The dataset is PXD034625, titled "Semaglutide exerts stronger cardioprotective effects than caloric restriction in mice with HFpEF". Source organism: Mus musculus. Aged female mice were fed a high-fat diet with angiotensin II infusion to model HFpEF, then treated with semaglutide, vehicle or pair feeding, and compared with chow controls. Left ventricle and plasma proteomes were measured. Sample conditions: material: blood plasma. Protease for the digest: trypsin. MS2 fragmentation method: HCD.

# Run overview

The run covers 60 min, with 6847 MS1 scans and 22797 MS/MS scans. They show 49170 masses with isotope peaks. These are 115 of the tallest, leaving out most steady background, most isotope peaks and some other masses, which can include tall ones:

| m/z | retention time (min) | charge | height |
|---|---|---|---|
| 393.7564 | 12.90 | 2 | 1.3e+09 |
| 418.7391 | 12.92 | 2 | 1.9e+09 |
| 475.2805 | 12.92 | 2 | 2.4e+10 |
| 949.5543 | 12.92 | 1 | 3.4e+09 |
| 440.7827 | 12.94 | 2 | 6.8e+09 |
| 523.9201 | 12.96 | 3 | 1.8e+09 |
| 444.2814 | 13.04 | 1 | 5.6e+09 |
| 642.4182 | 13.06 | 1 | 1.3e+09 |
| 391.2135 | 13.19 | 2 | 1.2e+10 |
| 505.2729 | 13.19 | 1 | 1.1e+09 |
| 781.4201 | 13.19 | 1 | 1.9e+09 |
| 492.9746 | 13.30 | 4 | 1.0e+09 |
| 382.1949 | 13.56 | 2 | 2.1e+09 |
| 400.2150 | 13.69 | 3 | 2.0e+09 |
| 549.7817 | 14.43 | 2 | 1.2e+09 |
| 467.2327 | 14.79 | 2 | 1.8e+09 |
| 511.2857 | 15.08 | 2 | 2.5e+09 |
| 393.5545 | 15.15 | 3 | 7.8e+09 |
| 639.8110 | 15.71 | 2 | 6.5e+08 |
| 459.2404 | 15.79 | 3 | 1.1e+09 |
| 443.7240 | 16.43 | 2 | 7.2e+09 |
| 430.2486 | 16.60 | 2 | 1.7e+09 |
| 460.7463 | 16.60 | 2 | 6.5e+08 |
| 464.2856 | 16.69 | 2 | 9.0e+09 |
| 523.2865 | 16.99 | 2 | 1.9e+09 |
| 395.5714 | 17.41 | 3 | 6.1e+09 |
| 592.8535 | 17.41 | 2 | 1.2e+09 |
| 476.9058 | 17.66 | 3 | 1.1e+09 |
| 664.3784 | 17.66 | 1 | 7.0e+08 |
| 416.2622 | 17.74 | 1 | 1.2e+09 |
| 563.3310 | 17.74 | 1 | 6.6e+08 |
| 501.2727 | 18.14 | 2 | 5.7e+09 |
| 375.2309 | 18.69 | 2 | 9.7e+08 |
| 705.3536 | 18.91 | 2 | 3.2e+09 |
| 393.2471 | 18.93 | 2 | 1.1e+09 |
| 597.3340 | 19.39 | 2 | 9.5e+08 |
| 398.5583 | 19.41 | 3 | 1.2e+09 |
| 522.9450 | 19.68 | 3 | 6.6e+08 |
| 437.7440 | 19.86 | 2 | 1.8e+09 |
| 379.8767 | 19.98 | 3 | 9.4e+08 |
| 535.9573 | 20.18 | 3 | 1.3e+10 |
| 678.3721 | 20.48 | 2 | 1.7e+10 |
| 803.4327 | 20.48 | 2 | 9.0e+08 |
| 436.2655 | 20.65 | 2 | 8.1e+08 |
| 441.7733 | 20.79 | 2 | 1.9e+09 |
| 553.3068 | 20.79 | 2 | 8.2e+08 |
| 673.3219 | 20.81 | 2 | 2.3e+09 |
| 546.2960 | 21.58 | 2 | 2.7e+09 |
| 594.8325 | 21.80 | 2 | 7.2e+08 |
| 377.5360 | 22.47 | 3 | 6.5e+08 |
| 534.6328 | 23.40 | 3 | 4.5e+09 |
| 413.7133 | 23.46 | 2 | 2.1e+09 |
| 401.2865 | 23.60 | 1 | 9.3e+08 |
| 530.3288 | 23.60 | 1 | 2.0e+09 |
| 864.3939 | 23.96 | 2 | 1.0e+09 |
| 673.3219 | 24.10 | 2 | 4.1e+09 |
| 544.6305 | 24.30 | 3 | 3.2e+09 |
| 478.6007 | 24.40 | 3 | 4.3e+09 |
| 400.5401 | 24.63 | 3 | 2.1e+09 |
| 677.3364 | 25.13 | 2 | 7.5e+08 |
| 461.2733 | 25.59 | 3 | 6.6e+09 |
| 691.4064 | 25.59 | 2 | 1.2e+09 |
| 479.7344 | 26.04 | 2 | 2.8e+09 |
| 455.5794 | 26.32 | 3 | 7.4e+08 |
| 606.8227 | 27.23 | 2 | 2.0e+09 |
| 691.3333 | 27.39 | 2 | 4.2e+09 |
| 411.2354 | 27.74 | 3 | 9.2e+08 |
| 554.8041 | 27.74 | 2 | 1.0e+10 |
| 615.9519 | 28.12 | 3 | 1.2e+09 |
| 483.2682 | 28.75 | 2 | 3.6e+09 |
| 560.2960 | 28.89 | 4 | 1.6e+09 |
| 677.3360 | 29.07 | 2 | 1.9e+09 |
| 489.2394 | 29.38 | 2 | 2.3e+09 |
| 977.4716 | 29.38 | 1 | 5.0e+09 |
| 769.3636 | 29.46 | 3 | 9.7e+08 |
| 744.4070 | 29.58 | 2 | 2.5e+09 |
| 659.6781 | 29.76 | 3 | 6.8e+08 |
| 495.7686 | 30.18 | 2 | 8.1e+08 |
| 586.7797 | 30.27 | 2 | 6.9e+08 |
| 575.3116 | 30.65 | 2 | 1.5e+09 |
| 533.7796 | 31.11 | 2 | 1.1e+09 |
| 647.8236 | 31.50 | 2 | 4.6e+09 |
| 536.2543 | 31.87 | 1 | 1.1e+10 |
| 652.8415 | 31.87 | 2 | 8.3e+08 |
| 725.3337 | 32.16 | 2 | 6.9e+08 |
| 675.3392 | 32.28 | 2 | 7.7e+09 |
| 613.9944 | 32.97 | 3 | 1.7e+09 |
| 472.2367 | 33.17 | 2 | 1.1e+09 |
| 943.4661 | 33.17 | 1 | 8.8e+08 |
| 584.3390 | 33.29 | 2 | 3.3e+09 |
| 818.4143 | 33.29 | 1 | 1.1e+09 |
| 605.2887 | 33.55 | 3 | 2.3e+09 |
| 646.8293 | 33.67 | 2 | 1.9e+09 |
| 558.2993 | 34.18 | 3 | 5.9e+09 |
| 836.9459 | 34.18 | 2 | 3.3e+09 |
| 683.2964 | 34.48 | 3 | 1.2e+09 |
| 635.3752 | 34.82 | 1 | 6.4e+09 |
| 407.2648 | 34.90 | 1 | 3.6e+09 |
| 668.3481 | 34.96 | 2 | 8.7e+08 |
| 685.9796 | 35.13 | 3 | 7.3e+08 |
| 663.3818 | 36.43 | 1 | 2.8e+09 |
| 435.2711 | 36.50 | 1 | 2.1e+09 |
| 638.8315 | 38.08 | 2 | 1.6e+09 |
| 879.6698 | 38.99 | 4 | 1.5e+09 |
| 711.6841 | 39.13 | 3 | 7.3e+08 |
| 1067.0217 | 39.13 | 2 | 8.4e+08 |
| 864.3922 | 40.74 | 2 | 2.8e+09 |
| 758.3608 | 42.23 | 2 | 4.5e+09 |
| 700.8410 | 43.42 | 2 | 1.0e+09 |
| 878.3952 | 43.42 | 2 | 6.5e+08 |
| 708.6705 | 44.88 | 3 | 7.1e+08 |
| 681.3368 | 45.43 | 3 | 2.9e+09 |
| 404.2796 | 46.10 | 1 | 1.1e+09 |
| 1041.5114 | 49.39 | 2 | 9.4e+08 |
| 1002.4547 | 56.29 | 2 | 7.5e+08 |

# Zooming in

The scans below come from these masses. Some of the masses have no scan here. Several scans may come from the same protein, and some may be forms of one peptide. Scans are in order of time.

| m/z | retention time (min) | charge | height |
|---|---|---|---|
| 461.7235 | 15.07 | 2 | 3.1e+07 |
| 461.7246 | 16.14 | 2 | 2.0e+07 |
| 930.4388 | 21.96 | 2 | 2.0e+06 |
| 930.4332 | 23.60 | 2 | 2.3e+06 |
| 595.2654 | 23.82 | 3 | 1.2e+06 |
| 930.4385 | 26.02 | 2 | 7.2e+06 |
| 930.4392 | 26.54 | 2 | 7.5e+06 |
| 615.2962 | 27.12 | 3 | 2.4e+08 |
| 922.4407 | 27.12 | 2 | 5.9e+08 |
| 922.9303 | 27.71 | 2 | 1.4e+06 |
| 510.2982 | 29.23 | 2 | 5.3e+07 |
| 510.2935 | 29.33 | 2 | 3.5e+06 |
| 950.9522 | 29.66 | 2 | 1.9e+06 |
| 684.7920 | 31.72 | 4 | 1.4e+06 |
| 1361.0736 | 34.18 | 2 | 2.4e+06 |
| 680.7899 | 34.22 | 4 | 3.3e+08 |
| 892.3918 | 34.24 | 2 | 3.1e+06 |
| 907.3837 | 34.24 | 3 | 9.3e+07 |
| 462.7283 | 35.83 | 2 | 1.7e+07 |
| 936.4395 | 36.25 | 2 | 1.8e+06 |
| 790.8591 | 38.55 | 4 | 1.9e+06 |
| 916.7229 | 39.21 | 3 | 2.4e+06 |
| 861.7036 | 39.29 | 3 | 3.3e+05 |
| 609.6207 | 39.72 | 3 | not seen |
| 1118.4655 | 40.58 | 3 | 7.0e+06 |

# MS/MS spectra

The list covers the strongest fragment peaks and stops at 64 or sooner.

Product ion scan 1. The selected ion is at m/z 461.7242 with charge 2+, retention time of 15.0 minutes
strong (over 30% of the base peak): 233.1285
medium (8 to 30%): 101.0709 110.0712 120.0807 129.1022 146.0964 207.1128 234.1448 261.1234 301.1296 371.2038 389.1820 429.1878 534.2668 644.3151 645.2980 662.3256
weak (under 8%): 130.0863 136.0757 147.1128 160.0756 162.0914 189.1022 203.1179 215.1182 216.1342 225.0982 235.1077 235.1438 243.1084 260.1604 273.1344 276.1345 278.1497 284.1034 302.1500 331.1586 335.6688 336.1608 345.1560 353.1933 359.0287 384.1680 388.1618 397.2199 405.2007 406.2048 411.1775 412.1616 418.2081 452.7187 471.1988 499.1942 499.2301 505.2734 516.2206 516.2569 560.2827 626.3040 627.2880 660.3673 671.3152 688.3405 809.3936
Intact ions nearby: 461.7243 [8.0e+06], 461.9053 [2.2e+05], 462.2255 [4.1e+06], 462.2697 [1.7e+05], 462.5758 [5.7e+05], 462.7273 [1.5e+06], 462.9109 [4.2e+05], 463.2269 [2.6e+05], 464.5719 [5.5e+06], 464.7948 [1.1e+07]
Interpreted peaks:
ion	m/z
y1	147.11
y2	234.14
y3	371.20
y4	534.27
y5	662.33
y6	809.39
y6(2+)	405.20
b2	261.12
b3	389.18
b5(2+)	345.16
y1-18	129.10
y1-17	130.09
y2-18	216.13
y3-18	353.19
y4-18	516.26
y5-18	644.32
y5-17	645.30
a2	233.13
p-18(2+)	452.72
int. HS	225.10
int. YH-28	273.13
int. FQ	276.13
int. YH	301.13
int. YHS	388.16
int. QYH	429.19
int. QYHS	516.22
immonium Q	101.07
immonium H	110.07
immonium F	120.08
immonium Y	136.08
Plausible peptides:
* (+26)-SFQYHSK (fairly high, 85%)
* something else (very low, 15%)
From: Plasminogen (Plg, P20918)

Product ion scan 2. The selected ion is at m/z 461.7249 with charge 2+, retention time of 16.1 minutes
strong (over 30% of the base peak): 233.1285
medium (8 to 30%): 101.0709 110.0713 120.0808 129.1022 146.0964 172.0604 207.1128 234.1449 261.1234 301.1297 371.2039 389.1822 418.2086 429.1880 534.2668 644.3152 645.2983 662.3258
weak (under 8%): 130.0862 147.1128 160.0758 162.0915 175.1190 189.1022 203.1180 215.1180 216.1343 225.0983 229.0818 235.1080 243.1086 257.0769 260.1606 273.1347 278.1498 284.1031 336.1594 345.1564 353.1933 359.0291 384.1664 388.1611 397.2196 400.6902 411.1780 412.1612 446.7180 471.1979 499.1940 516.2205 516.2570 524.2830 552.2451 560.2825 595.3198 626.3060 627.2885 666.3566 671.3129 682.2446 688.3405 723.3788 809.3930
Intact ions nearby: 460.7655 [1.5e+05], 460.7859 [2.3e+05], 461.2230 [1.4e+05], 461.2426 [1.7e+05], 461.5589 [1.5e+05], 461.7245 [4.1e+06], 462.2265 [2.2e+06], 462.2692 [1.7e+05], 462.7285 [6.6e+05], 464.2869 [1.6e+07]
The same precursor as scan 1. The peaks in common include that scan's b3, b5(2+), y1, y2, y3, y4, y5 and y6.
Interpreted peaks:
ion	m/z
y1	147.11
y2	234.14
y3	371.20
y4	534.27
y5	662.33
y6	809.39
b2	261.12
b3	389.18
b4	552.25
b5(2+)	345.16
y1-18	129.10
y1-17	130.09
y2-18	216.13
y3-18	353.19
y4-18	516.26
y5-18	644.32
y5-17	645.30
a2	233.13
int. HS	225.10
int. YH-28	273.13
int. YH	301.13
int. YHS	388.16
int. QYH	429.19
int. QYHS	516.22
immonium Q	101.07
immonium H	110.07
immonium F	120.08
Plausible peptides:
* (+26)-SFQYHSK (fairly high, 85%)
* something else (very low, 15%)
From: Plasminogen (Plg, P20918)

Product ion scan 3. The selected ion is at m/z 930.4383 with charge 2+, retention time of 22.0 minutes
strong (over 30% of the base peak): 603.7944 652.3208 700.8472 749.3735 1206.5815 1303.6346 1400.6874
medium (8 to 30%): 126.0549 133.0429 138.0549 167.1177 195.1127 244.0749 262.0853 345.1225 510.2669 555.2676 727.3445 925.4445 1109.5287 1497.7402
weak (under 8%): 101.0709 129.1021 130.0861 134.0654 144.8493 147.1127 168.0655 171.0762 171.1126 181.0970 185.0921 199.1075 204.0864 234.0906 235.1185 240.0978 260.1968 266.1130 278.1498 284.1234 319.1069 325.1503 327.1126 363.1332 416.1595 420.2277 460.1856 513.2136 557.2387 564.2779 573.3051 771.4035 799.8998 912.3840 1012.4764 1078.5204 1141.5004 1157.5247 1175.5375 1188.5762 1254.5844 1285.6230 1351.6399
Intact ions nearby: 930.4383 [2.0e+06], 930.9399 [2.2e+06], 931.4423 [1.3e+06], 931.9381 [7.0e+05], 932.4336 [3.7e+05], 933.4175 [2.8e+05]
Interpreted peaks: no assignments
Plausible peptides: no confident match

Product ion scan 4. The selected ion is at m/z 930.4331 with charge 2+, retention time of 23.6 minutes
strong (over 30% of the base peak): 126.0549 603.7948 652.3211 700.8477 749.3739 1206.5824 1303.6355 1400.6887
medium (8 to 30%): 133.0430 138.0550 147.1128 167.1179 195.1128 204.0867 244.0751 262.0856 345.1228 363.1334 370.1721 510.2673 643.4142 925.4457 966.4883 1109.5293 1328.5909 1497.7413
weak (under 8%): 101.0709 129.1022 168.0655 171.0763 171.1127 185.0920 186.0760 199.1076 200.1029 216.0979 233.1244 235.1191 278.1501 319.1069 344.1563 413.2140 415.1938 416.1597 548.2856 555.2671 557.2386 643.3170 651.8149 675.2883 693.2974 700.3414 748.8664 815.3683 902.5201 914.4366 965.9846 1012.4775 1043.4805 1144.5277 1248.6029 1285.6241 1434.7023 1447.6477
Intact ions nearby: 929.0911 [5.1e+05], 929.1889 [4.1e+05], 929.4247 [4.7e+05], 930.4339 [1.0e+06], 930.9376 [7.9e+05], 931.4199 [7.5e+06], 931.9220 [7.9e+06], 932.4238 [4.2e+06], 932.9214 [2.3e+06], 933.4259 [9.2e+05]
Interpreted peaks:
ion	m/z
y1	147.11
y4	548.29
y7	925.45
y8	1012.48
y9	1109.53
y9(2+)	555.27
y10	1206.58
y10(2+)	603.79
y11	1303.64
y11(2+)	652.32
y12	1400.69
y12(2+)	700.85
y13	1497.74
y13(2+)	749.37
b2	262.09
b3	363.13
b5	557.24
y1-18	129.10
y11-18	1285.62
y11-18(2+)	643.32
b2-18	244.08
b3-18	345.12
a1	133.04
int. PP-28	167.12
int. TP-28	171.11
int. PS	185.09
int. PP	195.11
int. TP	199.11
immonium Q	101.07
Plausible peptides:
* C(cam)TTPPPPPSP(ox)TYQC(cam)LK (medium, 70%)
* something else (very low, 30%)
From: Plasminogen (Plg, P20918), if the peptide is right

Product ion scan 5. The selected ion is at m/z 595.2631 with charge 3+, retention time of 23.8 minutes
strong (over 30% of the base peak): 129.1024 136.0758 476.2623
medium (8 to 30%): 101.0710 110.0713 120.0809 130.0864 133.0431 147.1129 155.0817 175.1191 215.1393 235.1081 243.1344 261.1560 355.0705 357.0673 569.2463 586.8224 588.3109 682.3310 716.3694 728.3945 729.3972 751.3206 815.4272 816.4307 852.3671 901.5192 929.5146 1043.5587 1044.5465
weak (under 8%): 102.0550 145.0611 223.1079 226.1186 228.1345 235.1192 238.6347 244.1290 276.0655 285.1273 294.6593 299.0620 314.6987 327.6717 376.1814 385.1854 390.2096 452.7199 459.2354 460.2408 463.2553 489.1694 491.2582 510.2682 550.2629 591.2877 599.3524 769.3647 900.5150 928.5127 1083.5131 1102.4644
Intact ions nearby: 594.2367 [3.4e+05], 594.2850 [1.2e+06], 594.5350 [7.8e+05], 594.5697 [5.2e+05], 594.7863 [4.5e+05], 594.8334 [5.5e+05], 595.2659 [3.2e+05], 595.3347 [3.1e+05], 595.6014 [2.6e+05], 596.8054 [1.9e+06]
Interpreted peaks:
ion	m/z
y1	175.12
y4	476.26
y4(2+)	238.63
y5	591.29
y6	751.32
y7	852.37
y9	1102.46
b5	569.25
b5(2+)	285.13
b6	682.33
b7	769.36
b7(2+)	385.19
y4-17	459.24
b7-18(2+)	376.18
int. PG	155.08
int. C(cam)D	276.07
immonium H	110.07
immonium F	120.08
immonium C(cam)	133.04
immonium Y	136.08
Plausible peptides:
* PYNHGISYTC(cam)DPGFR (fairly high, 90%)
From: C4b-binding protein (C4bpa, P08607)

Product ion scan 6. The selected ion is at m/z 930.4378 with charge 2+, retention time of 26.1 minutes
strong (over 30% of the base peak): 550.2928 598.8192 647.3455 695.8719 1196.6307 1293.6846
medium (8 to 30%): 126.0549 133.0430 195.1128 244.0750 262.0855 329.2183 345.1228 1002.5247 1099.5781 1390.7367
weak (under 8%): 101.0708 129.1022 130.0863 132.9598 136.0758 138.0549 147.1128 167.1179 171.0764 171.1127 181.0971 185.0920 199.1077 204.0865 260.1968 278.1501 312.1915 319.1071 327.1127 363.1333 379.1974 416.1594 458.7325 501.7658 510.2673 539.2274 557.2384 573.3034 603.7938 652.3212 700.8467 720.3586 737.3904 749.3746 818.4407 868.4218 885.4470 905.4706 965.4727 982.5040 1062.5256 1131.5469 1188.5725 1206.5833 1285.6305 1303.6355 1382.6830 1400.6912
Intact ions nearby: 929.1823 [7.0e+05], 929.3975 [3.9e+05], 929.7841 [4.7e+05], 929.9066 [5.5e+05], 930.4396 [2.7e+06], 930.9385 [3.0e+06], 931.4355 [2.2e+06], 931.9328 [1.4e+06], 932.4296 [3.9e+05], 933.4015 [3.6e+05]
Interpreted peaks:
ion	m/z
y1	147.11
y2	260.20
y10	1206.58
y10(2+)	603.79
y11	1303.64
y11(2+)	652.32
y12	1400.69
y12(2+)	700.85
y13(2+)	749.37
b2	262.09
b3	363.13
b5	557.24
y1-18	129.10
y1-17	130.09
y10-18	1188.57
y11-18	1285.63
y12-18	1382.68
b2-18	244.08
b3-18	345.12
b5-18	539.23
a1	133.04
immonium Q	101.07
immonium Y	136.08
Plausible peptides:
* C(cam)TTPPPPPSP(ox)TYQC(cam)LK (very low, 15%)
* C(cam)TTPPPPP(ox)SPTYQC(cam)LK (very low, 10%)
* C(cam)TTPPPP(ox)PSPTYQC(cam)LK (very low, 10%)
* something else (medium, 65%)
From: Plasminogen (Plg, P20918), if the peptide is right

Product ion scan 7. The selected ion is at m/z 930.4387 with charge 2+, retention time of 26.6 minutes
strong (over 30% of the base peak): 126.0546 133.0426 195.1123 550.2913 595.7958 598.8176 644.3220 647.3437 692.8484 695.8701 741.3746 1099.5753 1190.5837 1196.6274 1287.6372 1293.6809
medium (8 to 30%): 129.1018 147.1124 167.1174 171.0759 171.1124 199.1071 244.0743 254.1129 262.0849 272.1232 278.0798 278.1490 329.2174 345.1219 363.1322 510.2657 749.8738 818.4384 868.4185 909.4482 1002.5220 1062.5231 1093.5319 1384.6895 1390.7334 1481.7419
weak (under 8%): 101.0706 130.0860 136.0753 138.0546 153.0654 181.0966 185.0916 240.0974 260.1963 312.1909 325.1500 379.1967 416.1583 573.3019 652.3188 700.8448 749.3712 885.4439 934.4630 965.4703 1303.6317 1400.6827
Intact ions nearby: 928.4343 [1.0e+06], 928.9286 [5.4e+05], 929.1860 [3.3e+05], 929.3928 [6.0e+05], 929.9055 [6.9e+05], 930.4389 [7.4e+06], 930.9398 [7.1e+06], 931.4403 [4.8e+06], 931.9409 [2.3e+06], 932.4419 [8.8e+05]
Interpreted peaks:
ion	m/z
y1	147.11
y2	260.20
y7	909.45
y9	1093.53
y10	1190.58
y10(2+)	595.80
y11	1287.64
y11(2+)	644.32
y12	1384.69
y12(2+)	692.85
y13(2+)	749.37
b2	262.08
b3	363.13
y1-18	129.10
y1-17	130.09
b2-18	244.07
b3-18	345.12
a1	133.04
int. PPPS	379.20
int. PPPPSP	573.30
immonium Q	101.07
immonium Y	136.08
y13(2+) iso1	749.87
Plausible peptides:
* C(cam)TTP(ox)PPPPSPTYQC(cam)LK (medium, 70%)
* something else (very low, 30%)
From: Plasminogen (Plg, P20918), if the peptide is right

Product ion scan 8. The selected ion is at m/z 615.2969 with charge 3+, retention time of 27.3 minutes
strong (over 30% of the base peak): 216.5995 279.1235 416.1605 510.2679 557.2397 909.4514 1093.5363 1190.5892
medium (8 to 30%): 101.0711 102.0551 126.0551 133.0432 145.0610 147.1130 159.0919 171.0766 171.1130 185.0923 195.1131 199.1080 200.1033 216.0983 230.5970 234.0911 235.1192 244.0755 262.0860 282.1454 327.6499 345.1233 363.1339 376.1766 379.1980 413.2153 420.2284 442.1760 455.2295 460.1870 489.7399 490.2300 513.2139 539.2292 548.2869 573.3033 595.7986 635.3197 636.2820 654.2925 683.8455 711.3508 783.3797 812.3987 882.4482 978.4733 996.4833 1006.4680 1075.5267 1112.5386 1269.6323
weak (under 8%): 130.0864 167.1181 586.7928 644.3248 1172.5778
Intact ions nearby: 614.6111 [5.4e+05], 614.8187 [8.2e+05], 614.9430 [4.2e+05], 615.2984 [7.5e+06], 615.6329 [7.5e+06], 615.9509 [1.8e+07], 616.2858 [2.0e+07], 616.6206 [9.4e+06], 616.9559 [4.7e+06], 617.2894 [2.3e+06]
Interpreted peaks:
ion	m/z
y1	147.11
y3	420.23
y4	548.29
y5	711.35
y6	812.40
y7	909.45
y7(2+)	455.23
y8	996.48
y9	1093.54
y10	1190.59
y10(2+)	595.80
y11(2+)	644.32
b2	262.09
b3	363.13
b4	460.19
b5	557.24
b6	654.29
y1-17	130.09
y8-18	978.47
y8-18(2+)	489.74
y8-17(2+)	490.23
y9-18	1075.53
y10-18	1172.58
y10-18(2+)	586.79
y11-18	1269.63
y11-18(2+)	635.32
y12-18(2+)	683.85
b2-18	244.08
b3-18	345.12
b4-18	442.18
b5-18	539.23
b6-18	636.28
a1	133.04
a2	234.09
int. PP-28	167.12
int. TP-28	171.11
int. PS	185.09
int. PP	195.11
int. TP	199.11
int. PPS	282.15
int. PPPS	379.20
int. PPPPPS	573.30
immonium Q	101.07
Plausible peptides:
* C(cam)TTPPPPPSPTYQC(cam)LK (high, 99%)
From: Plasminogen (Plg, P20918)

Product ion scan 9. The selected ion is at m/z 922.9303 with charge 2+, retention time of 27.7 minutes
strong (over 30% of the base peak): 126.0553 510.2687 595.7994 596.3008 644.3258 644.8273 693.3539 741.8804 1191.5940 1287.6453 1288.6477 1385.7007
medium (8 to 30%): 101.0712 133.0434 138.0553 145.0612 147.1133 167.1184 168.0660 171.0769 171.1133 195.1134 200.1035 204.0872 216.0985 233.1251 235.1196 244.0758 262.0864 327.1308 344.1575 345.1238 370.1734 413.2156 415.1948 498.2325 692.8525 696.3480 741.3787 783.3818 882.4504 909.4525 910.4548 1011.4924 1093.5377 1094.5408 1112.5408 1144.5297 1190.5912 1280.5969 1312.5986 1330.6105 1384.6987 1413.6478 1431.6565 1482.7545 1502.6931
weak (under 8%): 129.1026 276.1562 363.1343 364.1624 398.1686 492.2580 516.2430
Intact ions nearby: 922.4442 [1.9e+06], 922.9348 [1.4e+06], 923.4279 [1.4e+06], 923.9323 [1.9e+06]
Compared with scan 8, this peptide measures about 0.98 Da heavier. Recurring here: that scan's y1. Moved by the same mass, divided by the ion's charge: scan 8's y10(2+) to 596.30, y11(2+) to 644.83.
Interpreted peaks:
ion	m/z
y1	147.11
y7	910.45
y9	1094.54
y10	1191.59
y10(2+)	596.30
y11	1288.65
y11(2+)	644.83
y12	1385.70
y12(2+)	693.35
y13	1482.75
y13(2+)	741.88
b2-18	244.08
a1	133.04
Plausible peptides:
* C(cam)TTPPPPPSPTYQ(deam)C(cam)LK (medium, 80%)
* something else (very low, 20%)
From: Plasminogen (Plg, P20918), if the peptide is right

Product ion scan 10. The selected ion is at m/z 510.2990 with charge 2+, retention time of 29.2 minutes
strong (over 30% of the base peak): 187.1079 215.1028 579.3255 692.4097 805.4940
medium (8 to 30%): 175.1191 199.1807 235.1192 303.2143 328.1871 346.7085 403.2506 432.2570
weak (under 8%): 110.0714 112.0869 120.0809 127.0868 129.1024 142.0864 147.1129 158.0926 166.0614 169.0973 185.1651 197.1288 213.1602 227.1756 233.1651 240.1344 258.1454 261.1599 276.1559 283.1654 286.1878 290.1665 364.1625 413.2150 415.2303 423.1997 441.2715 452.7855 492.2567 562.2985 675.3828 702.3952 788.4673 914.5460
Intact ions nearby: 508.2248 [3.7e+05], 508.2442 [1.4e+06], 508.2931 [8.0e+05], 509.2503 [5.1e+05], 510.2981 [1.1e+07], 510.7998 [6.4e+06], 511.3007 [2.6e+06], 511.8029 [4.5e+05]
Interpreted peaks:
ion	m/z
y1	175.12
y2	303.21
y3	432.26
y4	579.33
y4(2+)	290.17
y5	692.41
y5(2+)	346.71
y6	805.49
y6(2+)	403.25
y7(2+)	452.79
b2	215.10
b3	328.19
b4	441.27
y1-17	158.09
y2-17	286.19
y3-17	415.23
y4-17	562.30
y5-17	675.38
y6-17	788.47
a2	187.11
int. VI-28	185.17
int. IL-28	199.18
int. VI	213.16
int. IL	227.18
int. LF-28	233.17
int. EK-18	240.13
int. EK	258.15
int. LF	261.16
immonium R-17	112.09
immonium F	120.08
Plausible peptides:
* DVILFEKR (high, 99%)
From: Plasminogen (Plg, P20918)

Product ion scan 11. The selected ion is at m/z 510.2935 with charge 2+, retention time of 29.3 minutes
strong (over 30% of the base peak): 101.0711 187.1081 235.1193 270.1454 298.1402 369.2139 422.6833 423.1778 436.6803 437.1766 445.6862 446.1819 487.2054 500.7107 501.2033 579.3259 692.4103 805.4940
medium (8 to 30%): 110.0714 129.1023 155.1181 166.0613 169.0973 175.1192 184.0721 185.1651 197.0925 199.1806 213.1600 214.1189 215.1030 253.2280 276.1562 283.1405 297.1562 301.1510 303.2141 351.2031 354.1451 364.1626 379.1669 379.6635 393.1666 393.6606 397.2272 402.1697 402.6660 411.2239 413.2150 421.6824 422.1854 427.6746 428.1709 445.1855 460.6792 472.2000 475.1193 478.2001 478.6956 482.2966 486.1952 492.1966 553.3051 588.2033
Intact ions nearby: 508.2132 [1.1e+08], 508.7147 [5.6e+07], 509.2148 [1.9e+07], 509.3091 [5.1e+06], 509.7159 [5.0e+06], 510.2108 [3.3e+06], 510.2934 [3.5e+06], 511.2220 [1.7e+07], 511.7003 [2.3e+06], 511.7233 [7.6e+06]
The same precursor as scan 10 and at about the same time. The peaks in common include that scan's b2, y1, y2, y4, y5 and y6.
Interpreted peaks:
ion	m/z
y1	175.12
y2	303.21
y4	579.33
y5	692.41
y6	805.49
b2	215.10
b2-18	197.09
a2	187.11
Plausible peptides:
* DVILFEKR (fairly high, 90%)
From: Plasminogen (Plg, P20918)

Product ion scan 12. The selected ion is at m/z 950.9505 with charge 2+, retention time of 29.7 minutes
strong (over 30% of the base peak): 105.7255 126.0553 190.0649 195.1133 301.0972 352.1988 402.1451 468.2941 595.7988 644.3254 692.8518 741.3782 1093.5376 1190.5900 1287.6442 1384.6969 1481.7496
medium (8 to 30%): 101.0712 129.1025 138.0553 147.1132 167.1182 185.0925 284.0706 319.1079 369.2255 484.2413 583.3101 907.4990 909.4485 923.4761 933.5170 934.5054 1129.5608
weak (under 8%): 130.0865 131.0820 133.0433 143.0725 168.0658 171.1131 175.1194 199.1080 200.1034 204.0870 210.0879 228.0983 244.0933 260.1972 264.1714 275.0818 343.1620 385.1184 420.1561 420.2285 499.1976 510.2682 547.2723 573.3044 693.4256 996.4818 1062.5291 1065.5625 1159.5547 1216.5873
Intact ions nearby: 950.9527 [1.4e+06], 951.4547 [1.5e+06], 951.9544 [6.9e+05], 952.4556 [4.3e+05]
Against scan 8, the neutral mass is about 57.02 Da heavier. The peaks in common include that scan's y1, y3, y7, y8, y9, y10, y10(2+) and y11(2+). Shifted by that mass: scan 8's b2 to 319.11, b3 to 420.16.
Interpreted peaks:
ion	m/z
y1	147.11
y2	260.20
y3	420.23
y7	909.45
y8	996.48
y9	1093.54
y9(2+)	547.27
y10	1190.59
y10(2+)	595.80
y11	1287.64
y11(2+)	644.33
y12	1384.70
y12(2+)	692.85
y13	1481.75
y13(2+)	741.38
b2	319.11
b3	420.16
y1-18	129.10
y1-17	130.09
b2-18	301.10
b3-18	402.15
b4-18	499.20
a1	190.06
int. PP-28	167.12
int. TP-28	171.11
int. PS	185.09
int. PP	195.11
int. TP	199.11
int. PPPPPS	573.30
immonium Q	101.07
immonium C(cam)	133.04
Plausible peptides:
* (cam)-C(cam)TTPPPPPSPTYQC(cam)LK (medium, 70%)
* something else (very low, 30%)
From: Plasminogen (Plg, P20918), if the peptide is right

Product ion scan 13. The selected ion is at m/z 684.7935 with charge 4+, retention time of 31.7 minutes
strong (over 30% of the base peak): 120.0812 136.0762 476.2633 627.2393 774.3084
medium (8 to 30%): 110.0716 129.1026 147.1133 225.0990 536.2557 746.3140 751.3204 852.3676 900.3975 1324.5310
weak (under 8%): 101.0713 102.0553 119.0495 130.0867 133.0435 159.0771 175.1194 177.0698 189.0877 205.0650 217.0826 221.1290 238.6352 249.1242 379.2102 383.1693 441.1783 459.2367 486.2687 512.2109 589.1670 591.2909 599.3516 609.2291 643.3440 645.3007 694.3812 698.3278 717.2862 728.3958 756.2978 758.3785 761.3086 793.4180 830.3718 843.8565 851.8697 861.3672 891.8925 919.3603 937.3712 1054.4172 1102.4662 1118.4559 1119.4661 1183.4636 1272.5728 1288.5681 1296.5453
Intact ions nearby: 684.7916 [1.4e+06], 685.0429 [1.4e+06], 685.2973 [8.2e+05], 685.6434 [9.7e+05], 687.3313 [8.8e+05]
Relative to scan 5, this peptide measures about 952.38 Da heavier. Recurring here: scan 5's y1, y4, y4(2+), y5, y6, y7 and y9. Shifted by that mass, divided by the ion's charge: that scan's b5(2+) to 761.31 (b13(2+) here), b7(2+) to 861.37 (b15(2+) here).
Interpreted peaks:
ion	m/z
y1	175.12
y3	379.21
y4	476.26
y4(2+)	238.64
y5	591.29
y6	751.32
y7	852.37
y9	1102.47
y11	1272.57
y14(2+)	851.87
y15(2+)	900.40
b2	225.10
b4	383.17
b5	512.21
b6	627.24
b7	774.31
b8	937.37
b13(2+)	761.31
b15(2+)	861.37
y4-17	459.24
y15-17(2+)	891.89
b6-18	609.23
b7-18	756.30
b8-18	919.36
a7	746.31
int. GT	159.08
int. PYNH(ox)GI	698.33
immonium E	102.06
immonium H	110.07
immonium F	120.08
immonium C(cam)	133.04
immonium Y	136.08
Plausible peptides:
* HSGTEDFYPYNH(ox)GISYTC(cam)DPGFR (medium, 65%)
* HSGTEDFYP(ox)YNHGISYTC(cam)DPGFR (very low, 5%)
* something else (very low, 30%)
From: C4b-binding protein (C4bpa, P08607), if the peptide is right

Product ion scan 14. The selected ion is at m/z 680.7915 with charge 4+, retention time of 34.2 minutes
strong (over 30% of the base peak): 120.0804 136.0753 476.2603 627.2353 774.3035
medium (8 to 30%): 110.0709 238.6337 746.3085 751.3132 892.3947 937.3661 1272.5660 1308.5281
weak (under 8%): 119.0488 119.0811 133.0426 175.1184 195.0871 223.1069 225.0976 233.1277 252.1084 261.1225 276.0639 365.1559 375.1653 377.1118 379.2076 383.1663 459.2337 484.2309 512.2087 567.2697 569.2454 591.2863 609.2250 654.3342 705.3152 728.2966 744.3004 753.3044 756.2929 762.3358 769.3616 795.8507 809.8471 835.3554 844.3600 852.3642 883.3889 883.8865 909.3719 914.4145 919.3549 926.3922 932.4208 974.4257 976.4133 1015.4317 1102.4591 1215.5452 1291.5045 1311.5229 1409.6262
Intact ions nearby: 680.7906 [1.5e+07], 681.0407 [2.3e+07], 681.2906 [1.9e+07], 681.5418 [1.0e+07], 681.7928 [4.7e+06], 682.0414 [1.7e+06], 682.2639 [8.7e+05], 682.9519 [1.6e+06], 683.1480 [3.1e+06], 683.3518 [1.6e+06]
Compared with scan 5, the neutral mass is about 936.37 Da heavier. The peaks in common include scan 5's y1, y4, y4(2+), y5, y6, y7 and y9. Shifted by that mass, divided by the ion's charge: scan 5's b5(2+) to 753.30 (b13(2+) here).
Interpreted peaks:
ion	m/z
y1	175.12
y3	379.21
y4	476.26
y4(2+)	238.63
y5	591.29
y6	751.31
y7	852.36
y8	1015.43
y9	1102.46
y10	1215.55
y11	1272.57
y12	1409.63
y12(2+)	705.32
y13(2+)	762.34
y15(2+)	892.39
b2	225.10
b4	383.17
b5	512.21
b6	627.24
b7	774.30
b8	937.37
b11	1311.52
b13(2+)	753.30
b14(2+)	809.85
b15(3+)	569.25
y4-17	459.23
y15-18(2+)	883.39
y15-17(2+)	883.89
b4-18	365.16
b6-18	609.23
b7-18	756.29
b8-18	919.35
b13-18(2+)	744.30
b15-18(2+)	844.36
b17-18(2+)	976.41
a7	746.31
a8	909.37
int. HG	195.09
int. YP-28	233.13
int. NH	252.11
int. YP	261.12
int. C(cam)D	276.06
int. PYN	375.17
int. TC(cam)D	377.11
immonium H	110.07
immonium F	120.08
immonium C(cam)	133.04
immonium Y	136.08
Plausible peptides:
* HSGTEDFYPYNHGISYTC(cam)DPGFR (high, 99%)
From: C4b-binding protein (C4bpa, P08607)

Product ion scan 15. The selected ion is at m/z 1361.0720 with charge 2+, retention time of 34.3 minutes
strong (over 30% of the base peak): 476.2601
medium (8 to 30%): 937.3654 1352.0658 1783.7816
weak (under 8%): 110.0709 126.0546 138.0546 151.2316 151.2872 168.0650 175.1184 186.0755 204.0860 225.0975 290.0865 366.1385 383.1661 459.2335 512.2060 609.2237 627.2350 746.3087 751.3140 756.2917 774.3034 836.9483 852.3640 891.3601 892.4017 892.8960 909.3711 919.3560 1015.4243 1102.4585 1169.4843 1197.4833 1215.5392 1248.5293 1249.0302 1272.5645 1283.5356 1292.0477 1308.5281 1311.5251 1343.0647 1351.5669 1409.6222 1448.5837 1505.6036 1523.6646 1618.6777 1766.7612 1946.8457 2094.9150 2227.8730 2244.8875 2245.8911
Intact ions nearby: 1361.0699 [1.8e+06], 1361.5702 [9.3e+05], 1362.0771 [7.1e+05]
Interpreted peaks:
ion	m/z
y1	175.12
y4	476.26
y6	751.31
y7	852.36
y8	1015.42
y9	1102.46
y10	1215.54
y11	1272.56
y12	1409.62
y13	1523.66
y15	1783.78
y15(2+)	892.40
y16	1946.85
y19(2+)	1169.48
y21(2+)	1248.53
y22(2+)	1292.05
b2	225.10
b4	383.17
b5	512.21
b6	627.24
b7	774.30
b8	937.37
b10	1197.48
b11	1311.53
b12	1448.58
b13	1505.60
b14	1618.68
b19	2244.89
y4-17	459.23
y15-17	1766.76
y22-17(2+)	1283.54
b6-18	609.22
b7-18	756.29
b8-18	919.36
b19-17	2227.87
a7	746.31
a8	909.37
p-18(2+)	1351.57
p-17(2+)	1352.07
immonium H	110.07
y15(2+) iso1	892.90
y21(2+) iso1	1249.03
b19 iso1	2245.89
Plausible peptides:
* HSGTEDFYPYNHGISYTC(cam)DPGFR isolated at M+1 (fairly high, 90%)
From: C4b-binding protein (C4bpa, P08607)

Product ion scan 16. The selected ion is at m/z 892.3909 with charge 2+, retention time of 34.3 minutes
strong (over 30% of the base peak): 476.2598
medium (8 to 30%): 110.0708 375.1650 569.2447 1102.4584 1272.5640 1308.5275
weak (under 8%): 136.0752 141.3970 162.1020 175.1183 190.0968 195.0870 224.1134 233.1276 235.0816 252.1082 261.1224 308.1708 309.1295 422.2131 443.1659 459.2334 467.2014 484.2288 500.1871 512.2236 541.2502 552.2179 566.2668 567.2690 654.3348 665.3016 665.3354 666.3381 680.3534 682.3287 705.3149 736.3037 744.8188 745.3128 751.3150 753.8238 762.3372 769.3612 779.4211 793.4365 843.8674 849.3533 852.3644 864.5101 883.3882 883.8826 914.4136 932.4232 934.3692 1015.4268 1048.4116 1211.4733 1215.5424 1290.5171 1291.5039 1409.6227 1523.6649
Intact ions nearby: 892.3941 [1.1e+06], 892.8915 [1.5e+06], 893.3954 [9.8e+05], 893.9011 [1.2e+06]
The same neutral mass as scan 5, at another charge, but 10 min later. The peaks in common include that scan's b5, b6, b7, y1, y4, y6, y7 and y9.
Interpreted peaks:
ion	m/z
y1	175.12
y4	476.26
y6	751.32
y7	852.36
y8	1015.43
y9	1102.46
y10	1215.54
y11	1272.56
y12	1409.62
y12(2+)	705.31
y13	1523.66
y13(2+)	762.34
y14(2+)	843.87
b2	261.12
b3	375.17
b4	512.22
b5	569.24
b6	682.33
b7	769.36
b8	932.42
b11	1308.53
y4-17	459.23
y13-17(2+)	753.82
b5-17	552.22
b6-17	665.30
b8-18	914.41
b11-18	1290.52
b11-17	1291.50
a2	233.13
a4	484.23
a5	541.25
a6	654.33
p-18(2+)	883.39
p-17(2+)	883.88
int. HG	195.09
int. NH-28	224.11
int. NH	252.11
int. HGI	308.17
int. NHG	309.13
int. NHGI	422.21
immonium H	110.07
immonium Y	136.08
Plausible peptides:
* PYNHGISYTC(cam)DPGFR (fairly high, 90%)
From: C4b-binding protein (C4bpa, P08607)

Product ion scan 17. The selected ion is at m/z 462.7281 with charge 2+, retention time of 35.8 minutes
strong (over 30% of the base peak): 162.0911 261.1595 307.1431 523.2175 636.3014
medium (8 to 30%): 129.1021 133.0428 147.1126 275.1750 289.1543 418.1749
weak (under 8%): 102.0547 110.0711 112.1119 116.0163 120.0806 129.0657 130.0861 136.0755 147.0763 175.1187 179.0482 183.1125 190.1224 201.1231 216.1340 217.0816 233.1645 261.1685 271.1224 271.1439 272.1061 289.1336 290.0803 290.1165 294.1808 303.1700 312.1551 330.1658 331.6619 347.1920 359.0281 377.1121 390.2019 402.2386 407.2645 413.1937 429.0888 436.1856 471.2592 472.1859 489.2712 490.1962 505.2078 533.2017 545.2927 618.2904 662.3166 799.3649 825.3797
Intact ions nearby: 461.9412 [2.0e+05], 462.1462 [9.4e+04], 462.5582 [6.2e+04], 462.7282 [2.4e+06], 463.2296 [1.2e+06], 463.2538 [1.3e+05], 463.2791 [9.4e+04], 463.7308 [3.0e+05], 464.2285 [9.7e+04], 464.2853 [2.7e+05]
Interpreted peaks:
ion	m/z
y1	147.11
y2	307.14
y3	436.19
y4	523.22
y5	636.30
y6	799.36
b2	289.15
b3	402.24
b4	489.27
y1-18	129.10
y1-17	130.09
y2-18	289.13
y2-17	290.12
y3-18	418.17
y4-18	505.21
y5-18	618.29
b2-18	271.14
b4-18	471.26
a2	261.16
int. LS-18	183.11
int. LS	201.12
int. SE	217.08
int. EC(cam)	290.08
int. LSE-18	312.16
int. LSE	330.17
int. SEC(cam)	377.11
int. LSEC(cam)	490.20
immonium E	102.05
immonium C(cam)	133.04
immonium Y	136.08
Plausible peptides:
* (+26)-VYLSEC(cam)K (medium, 80%)
* something else (very low, 20%)
From: Plasminogen (Plg, P20918), if the peptide is right

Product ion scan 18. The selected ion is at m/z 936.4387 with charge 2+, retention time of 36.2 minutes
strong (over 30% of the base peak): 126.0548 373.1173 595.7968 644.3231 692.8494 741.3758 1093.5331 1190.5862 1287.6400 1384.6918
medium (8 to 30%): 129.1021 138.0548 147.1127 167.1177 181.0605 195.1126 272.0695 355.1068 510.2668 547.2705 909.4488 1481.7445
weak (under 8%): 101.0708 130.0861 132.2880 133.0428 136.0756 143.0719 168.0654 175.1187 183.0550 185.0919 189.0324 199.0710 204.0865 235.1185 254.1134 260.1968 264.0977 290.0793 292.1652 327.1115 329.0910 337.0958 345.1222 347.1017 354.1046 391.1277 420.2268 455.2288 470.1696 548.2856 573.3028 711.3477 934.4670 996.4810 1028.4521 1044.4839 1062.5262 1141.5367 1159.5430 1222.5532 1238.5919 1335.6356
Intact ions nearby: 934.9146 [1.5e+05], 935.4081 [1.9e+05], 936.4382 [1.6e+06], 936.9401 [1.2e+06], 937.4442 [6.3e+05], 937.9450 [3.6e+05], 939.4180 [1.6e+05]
Against scan 8, the neutral mass is about 27.99 Da heavier. Recurring here: scan 8's y4, y5, y7, y8, y9, y10, y10(2+) and y11(2+). Moved by the same mass: that scan's b2 to 290.08, b3 to 391.13.
Interpreted peaks:
ion	m/z
y1	147.11
y2	260.20
y3	420.23
y4	548.29
y5	711.35
y7	909.45
y8	996.48
y9	1093.53
y9(2+)	547.27
y10	1190.59
y10(2+)	595.80
y11	1287.64
y11(2+)	644.32
y12	1384.69
y12(2+)	692.85
y13	1481.74
y13(2+)	741.38
b1	189.03
b2	290.08
b3	391.13
y1-18	129.10
y1-17	130.09
b2-18	272.07
b3-18	373.12
b4-18	470.17
int. PP-28	167.12
int. PS	185.09
int. PP	195.11
int. PPP	292.17
int. PPPPPS	573.30
immonium Q	101.07
immonium C(cam)	133.04
immonium Y	136.08
Plausible peptides:
* (fo)-C(cam)TTPPPPPSPTYQC(cam)LK (fairly high, 85%)
* something else (very low, 15%)
From: Plasminogen (Plg, P20918)

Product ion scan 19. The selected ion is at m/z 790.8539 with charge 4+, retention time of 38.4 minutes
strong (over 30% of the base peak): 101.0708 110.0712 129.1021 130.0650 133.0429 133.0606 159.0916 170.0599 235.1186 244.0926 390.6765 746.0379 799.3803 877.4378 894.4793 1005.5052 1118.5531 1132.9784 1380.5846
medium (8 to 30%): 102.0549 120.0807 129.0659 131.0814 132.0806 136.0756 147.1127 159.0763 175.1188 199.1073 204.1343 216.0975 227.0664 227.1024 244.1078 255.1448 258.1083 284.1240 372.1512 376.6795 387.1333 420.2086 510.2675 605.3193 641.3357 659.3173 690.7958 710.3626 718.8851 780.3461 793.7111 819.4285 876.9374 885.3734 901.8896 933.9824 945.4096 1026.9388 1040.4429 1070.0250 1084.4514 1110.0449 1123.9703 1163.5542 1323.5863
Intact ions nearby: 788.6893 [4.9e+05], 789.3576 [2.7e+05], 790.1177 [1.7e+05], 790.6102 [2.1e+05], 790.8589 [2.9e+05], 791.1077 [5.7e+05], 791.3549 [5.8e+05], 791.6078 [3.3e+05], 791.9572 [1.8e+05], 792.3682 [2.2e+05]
Interpreted peaks:
ion	m/z
y1	175.12
y8	1040.44
y11	1380.58
y11(2+)	690.80
y15(2+)	901.89
y16(2+)	945.41
y17(2+)	1026.94
y18(2+)	1084.45
y19(2+)	1132.98
b2	244.11
y19-18(2+)	1123.97
b24-17(2+)	1323.59
immonium E	102.05
immonium H	110.07
immonium F	120.08
immonium C(cam)	133.04
immonium Y	136.08
immonium W	159.09
Plausible peptides:
* WGATFPHVPN(deam)YSPSTHPNEGLEENYC(cam)R (fairly high, 90%)
From: Plasminogen (Plg, P20918)

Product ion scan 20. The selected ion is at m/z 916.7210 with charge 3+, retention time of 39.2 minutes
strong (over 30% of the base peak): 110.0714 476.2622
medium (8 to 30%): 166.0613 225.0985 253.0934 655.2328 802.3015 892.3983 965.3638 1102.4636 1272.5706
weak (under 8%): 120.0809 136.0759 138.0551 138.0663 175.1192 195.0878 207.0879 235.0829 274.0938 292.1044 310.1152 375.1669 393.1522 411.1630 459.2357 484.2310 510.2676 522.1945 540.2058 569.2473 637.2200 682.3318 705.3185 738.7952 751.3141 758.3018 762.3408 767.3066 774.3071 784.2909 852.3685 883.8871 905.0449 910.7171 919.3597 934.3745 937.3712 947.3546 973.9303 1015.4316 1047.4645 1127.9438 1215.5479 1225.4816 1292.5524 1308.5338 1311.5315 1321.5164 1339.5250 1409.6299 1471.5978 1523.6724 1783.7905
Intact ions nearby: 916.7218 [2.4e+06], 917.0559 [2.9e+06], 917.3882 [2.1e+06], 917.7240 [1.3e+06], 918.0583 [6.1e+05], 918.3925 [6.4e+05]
Relative to scan 14, this peptide measures about 28.00 Da heavier. The peaks in common include scan 14's y8, y9, y10, y11, y12, y12(2+), y13(2+) and y15(2+). Moved by the same mass: scan 14's b4 to 411.16, b5 to 540.21, b6 to 655.23, b7 to 802.30, b8 to 965.36.
Interpreted peaks:
ion	m/z
y1	175.12
y4	476.26
y6	751.31
y7	852.37
y8	1015.43
y9	1102.46
y10	1215.55
y11	1272.57
y12	1409.63
y12(2+)	705.32
y13	1523.67
y13(2+)	762.34
y15	1783.79
y15(2+)	892.40
y16(2+)	973.93
y17(2+)	1047.46
b1	166.06
b2	253.09
b3	310.12
b4	411.16
b5	540.21
b6	655.23
b7	802.30
b8	965.36
b10	1225.48
b11	1339.53
b12(2+)	738.80
b13(2+)	767.31
y4-17	459.24
y15-17(2+)	883.89
b2-18	235.08
b3-18	292.10
b4-18	393.15
b5-18	522.19
b6-18	637.22
b7-18	784.29
b8-18	947.35
b11-18	1321.52
b13-18(2+)	758.30
b19-18(2+)	1127.94
a1	138.07
a2	225.10
a7	774.31
a8	937.37
a11	1311.53
p-18(3+)	910.72
int. HG	195.09
int. PYN	375.17
int. PYNHG	569.25
int. PYNHGI	682.33
immonium H	110.07
immonium F	120.08
immonium Y	136.08
Plausible peptides:
* (fo)-HSGTEDFYPYNHGISYTC(cam)DPGFR (medium, 80%)
* HS(fo)GTEDFYPYNHGISYTC(cam)DPGFR (very low, 5%)
From: C4b-binding protein (C4bpa, P08607)

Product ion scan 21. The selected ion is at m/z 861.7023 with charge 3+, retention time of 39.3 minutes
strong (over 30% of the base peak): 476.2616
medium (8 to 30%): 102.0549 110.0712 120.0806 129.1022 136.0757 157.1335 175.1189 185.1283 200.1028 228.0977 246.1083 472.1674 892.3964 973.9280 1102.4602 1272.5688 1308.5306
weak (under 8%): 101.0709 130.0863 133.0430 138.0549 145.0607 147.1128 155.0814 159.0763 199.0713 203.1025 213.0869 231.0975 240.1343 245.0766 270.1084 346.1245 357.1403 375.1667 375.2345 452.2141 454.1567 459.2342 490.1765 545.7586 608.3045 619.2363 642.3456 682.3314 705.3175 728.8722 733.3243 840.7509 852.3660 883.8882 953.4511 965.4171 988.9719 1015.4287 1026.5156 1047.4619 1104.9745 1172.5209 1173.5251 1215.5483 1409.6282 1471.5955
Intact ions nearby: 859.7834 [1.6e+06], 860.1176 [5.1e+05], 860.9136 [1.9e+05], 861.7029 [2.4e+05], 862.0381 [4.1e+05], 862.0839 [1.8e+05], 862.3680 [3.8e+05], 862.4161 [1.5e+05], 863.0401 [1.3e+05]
Relative to scan 14, the neutral mass is about 137.05 Da lighter. The peaks in common include scan 14's y7, y8, y9, y10, y11, y12, y12(2+) and y15(2+). Shifted by that mass: scan 14's b4 to 246.11 (b3 here), b6 to 490.18 (b5 here).
Interpreted peaks:
ion	m/z
y1	175.12
y4	476.26
y7	852.37
y8	1015.43
y9	1102.46
y10	1215.55
y11	1272.57
y12	1409.63
y12(2+)	705.32
y15(2+)	892.40
y16(2+)	973.93
y17(2+)	1047.46
y18(2+)	1104.97
b2	145.06
b3	246.11
b5	490.18
y4-17	459.23
y15-17(2+)	883.89
y16-17(2+)	965.42
b3-18	228.10
b4-18	357.14
b5-18	472.17
b6-18	619.24
int. PG	155.08
int. GT	159.08
int. TE-28	203.10
int. DP	213.09
int. TE	231.10
int. ED	245.08
int. DPG	270.11
int. TED	346.12
int. PYN	375.17
int. PYNHGI	682.33
immonium E	102.05
immonium H	110.07
immonium F	120.08
immonium C(cam)	133.04
immonium Y	136.08
Plausible peptides:
* SGTEDFYPYNHGISYTC(cam)DPGFR (high, 99%)
From: C4b-binding protein (C4bpa, P08607)

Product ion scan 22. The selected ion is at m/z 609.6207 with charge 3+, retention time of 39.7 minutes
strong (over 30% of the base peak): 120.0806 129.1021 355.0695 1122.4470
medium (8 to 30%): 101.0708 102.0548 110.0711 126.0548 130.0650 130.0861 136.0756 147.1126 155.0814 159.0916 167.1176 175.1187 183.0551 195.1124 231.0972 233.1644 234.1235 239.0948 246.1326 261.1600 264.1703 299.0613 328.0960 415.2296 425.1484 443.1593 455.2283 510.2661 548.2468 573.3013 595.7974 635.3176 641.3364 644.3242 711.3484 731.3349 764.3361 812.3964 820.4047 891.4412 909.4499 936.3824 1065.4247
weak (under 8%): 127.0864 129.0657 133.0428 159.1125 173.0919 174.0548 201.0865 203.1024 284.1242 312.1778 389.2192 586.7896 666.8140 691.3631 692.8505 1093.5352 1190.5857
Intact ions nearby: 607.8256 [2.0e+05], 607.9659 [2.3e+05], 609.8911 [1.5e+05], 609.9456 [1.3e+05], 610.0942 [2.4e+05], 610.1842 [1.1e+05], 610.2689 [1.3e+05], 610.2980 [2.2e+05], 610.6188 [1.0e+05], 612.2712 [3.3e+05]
Relative to scan 8, the neutral mass is about 17.03 Da lighter. Recurring here: that scan's y5, y6, y7, y7(2+), y9, y10, y10(2+) and y11(2+). Moved by the same mass: that scan's b4 to 443.16.
Interpreted peaks:
ion	m/z
y1	147.11
y5	711.35
y6	812.40
y7	909.45
y7(2+)	455.23
y9	1093.54
y10	1190.59
y10(2+)	595.80
y11(2+)	644.32
y12(2+)	692.85
b4	443.16
y1-18	129.10
y1-17	130.09
y7-18	891.44
y10-18(2+)	586.79
y11-18(2+)	635.32
b3-18	328.10
b4-18	425.15
int. PPPP	389.22
int. PPPPPS	573.30
immonium Q	101.07
immonium C(cam)	133.04
immonium Y	136.08
Plausible peptides:
* C(pyrocam)TTPPPPPSPTYQC(cam)LK (medium, 70%)
* something else (very low, 30%)
From: Plasminogen (Plg, P20918), if the peptide is right

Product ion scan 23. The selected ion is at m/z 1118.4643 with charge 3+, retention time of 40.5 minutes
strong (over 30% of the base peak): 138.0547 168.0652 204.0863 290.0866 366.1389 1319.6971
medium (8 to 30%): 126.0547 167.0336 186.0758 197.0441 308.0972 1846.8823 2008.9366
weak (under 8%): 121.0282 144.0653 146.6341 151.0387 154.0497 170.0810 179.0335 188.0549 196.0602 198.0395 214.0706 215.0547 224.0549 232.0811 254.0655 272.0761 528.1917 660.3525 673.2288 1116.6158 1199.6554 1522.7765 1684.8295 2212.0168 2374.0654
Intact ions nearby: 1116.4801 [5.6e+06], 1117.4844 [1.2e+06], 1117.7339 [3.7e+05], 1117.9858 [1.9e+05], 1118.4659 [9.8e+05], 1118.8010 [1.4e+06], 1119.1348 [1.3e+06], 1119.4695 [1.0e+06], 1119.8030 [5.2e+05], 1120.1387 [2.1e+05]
Interpreted peaks: no assignments
Plausible peptides: no reliable match

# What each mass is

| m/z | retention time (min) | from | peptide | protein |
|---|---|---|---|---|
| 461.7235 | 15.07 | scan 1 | (+26)-SFQYHSK | Plg |
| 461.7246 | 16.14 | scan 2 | (+26)-SFQYHSK | Plg |
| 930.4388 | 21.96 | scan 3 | unknown | - |
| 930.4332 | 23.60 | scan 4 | C(cam)TTPPPPPSP(ox)TYQC(cam)LK (uncertain) | Plg, if the peptide is right |
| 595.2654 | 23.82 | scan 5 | PYNHGISYTC(cam)DPGFR | C4bpa |
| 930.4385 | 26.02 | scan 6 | C(cam)TTPPPPPSP(ox)TYQC(cam)LK (only a guess) | Plg, if the peptide is right |
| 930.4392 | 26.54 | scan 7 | C(cam)TTP(ox)PPPPSPTYQC(cam)LK (uncertain) | Plg, if the peptide is right |
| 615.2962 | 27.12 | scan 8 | C(cam)TTPPPPPSPTYQC(cam)LK | Plg |
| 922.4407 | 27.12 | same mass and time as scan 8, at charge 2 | C(cam)TTPPPPPSPTYQC(cam)LK | Plg |
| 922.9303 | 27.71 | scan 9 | C(cam)TTPPPPPSPTYQ(deam)C(cam)LK (uncertain) | Plg, if the peptide is right |
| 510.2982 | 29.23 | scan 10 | DVILFEKR | Plg |
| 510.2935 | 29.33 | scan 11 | DVILFEKR | Plg |
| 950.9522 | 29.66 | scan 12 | (cam)-C(cam)TTPPPPPSPTYQC(cam)LK (uncertain) | Plg, if the peptide is right |
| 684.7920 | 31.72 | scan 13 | HSGTEDFYPYNH(ox)GISYTC(cam)DPGFR (uncertain) | C4bpa, if the peptide is right |
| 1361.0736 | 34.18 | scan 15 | HSGTEDFYPYNHGISYTC(cam)DPGFR isolated at M+1 | C4bpa |
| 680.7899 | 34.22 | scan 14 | HSGTEDFYPYNHGISYTC(cam)DPGFR | C4bpa |
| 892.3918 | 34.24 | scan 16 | PYNHGISYTC(cam)DPGFR | C4bpa |
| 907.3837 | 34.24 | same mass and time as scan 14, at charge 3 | HSGTEDFYPYNHGISYTC(cam)DPGFR | C4bpa |
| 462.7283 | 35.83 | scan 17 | (+26)-VYLSEC(cam)K (uncertain) | Plg, if the peptide is right |
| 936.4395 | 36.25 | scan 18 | (fo)-C(cam)TTPPPPPSPTYQC(cam)LK | Plg |
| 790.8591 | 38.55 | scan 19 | WGATFPHVPN(deam)YSPSTHPNEGLEENYC(cam)R | Plg |
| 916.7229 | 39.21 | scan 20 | (fo)-HSGTEDFYPYNHGISYTC(cam)DPGFR (site uncertain) | C4bpa |
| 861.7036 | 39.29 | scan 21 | SGTEDFYPYNHGISYTC(cam)DPGFR | C4bpa |
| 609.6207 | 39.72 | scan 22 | C(pyrocam)TTPPPPPSPTYQC(cam)LK (uncertain) | Plg, if the peptide is right |
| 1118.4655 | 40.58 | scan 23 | unknown | - |

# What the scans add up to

- Scans 1, 2, 8, 10, 11, 18 and 19: 4 peptides of Plasminogen (Plg, P20918). These scans cover residues 63-69, 90-97, 127-153 and 262-277 of its 812 residues. Scans 4, 6, 7, 9, 12, 17 and 22 may belong here too.
- Scans 5, 14, 15, 16, 20 and 21: 3 peptides of C4b-binding protein (C4bpa, P08607). These scans cover residues 192-214 of its 469 residues. Scan 13 may belong here too.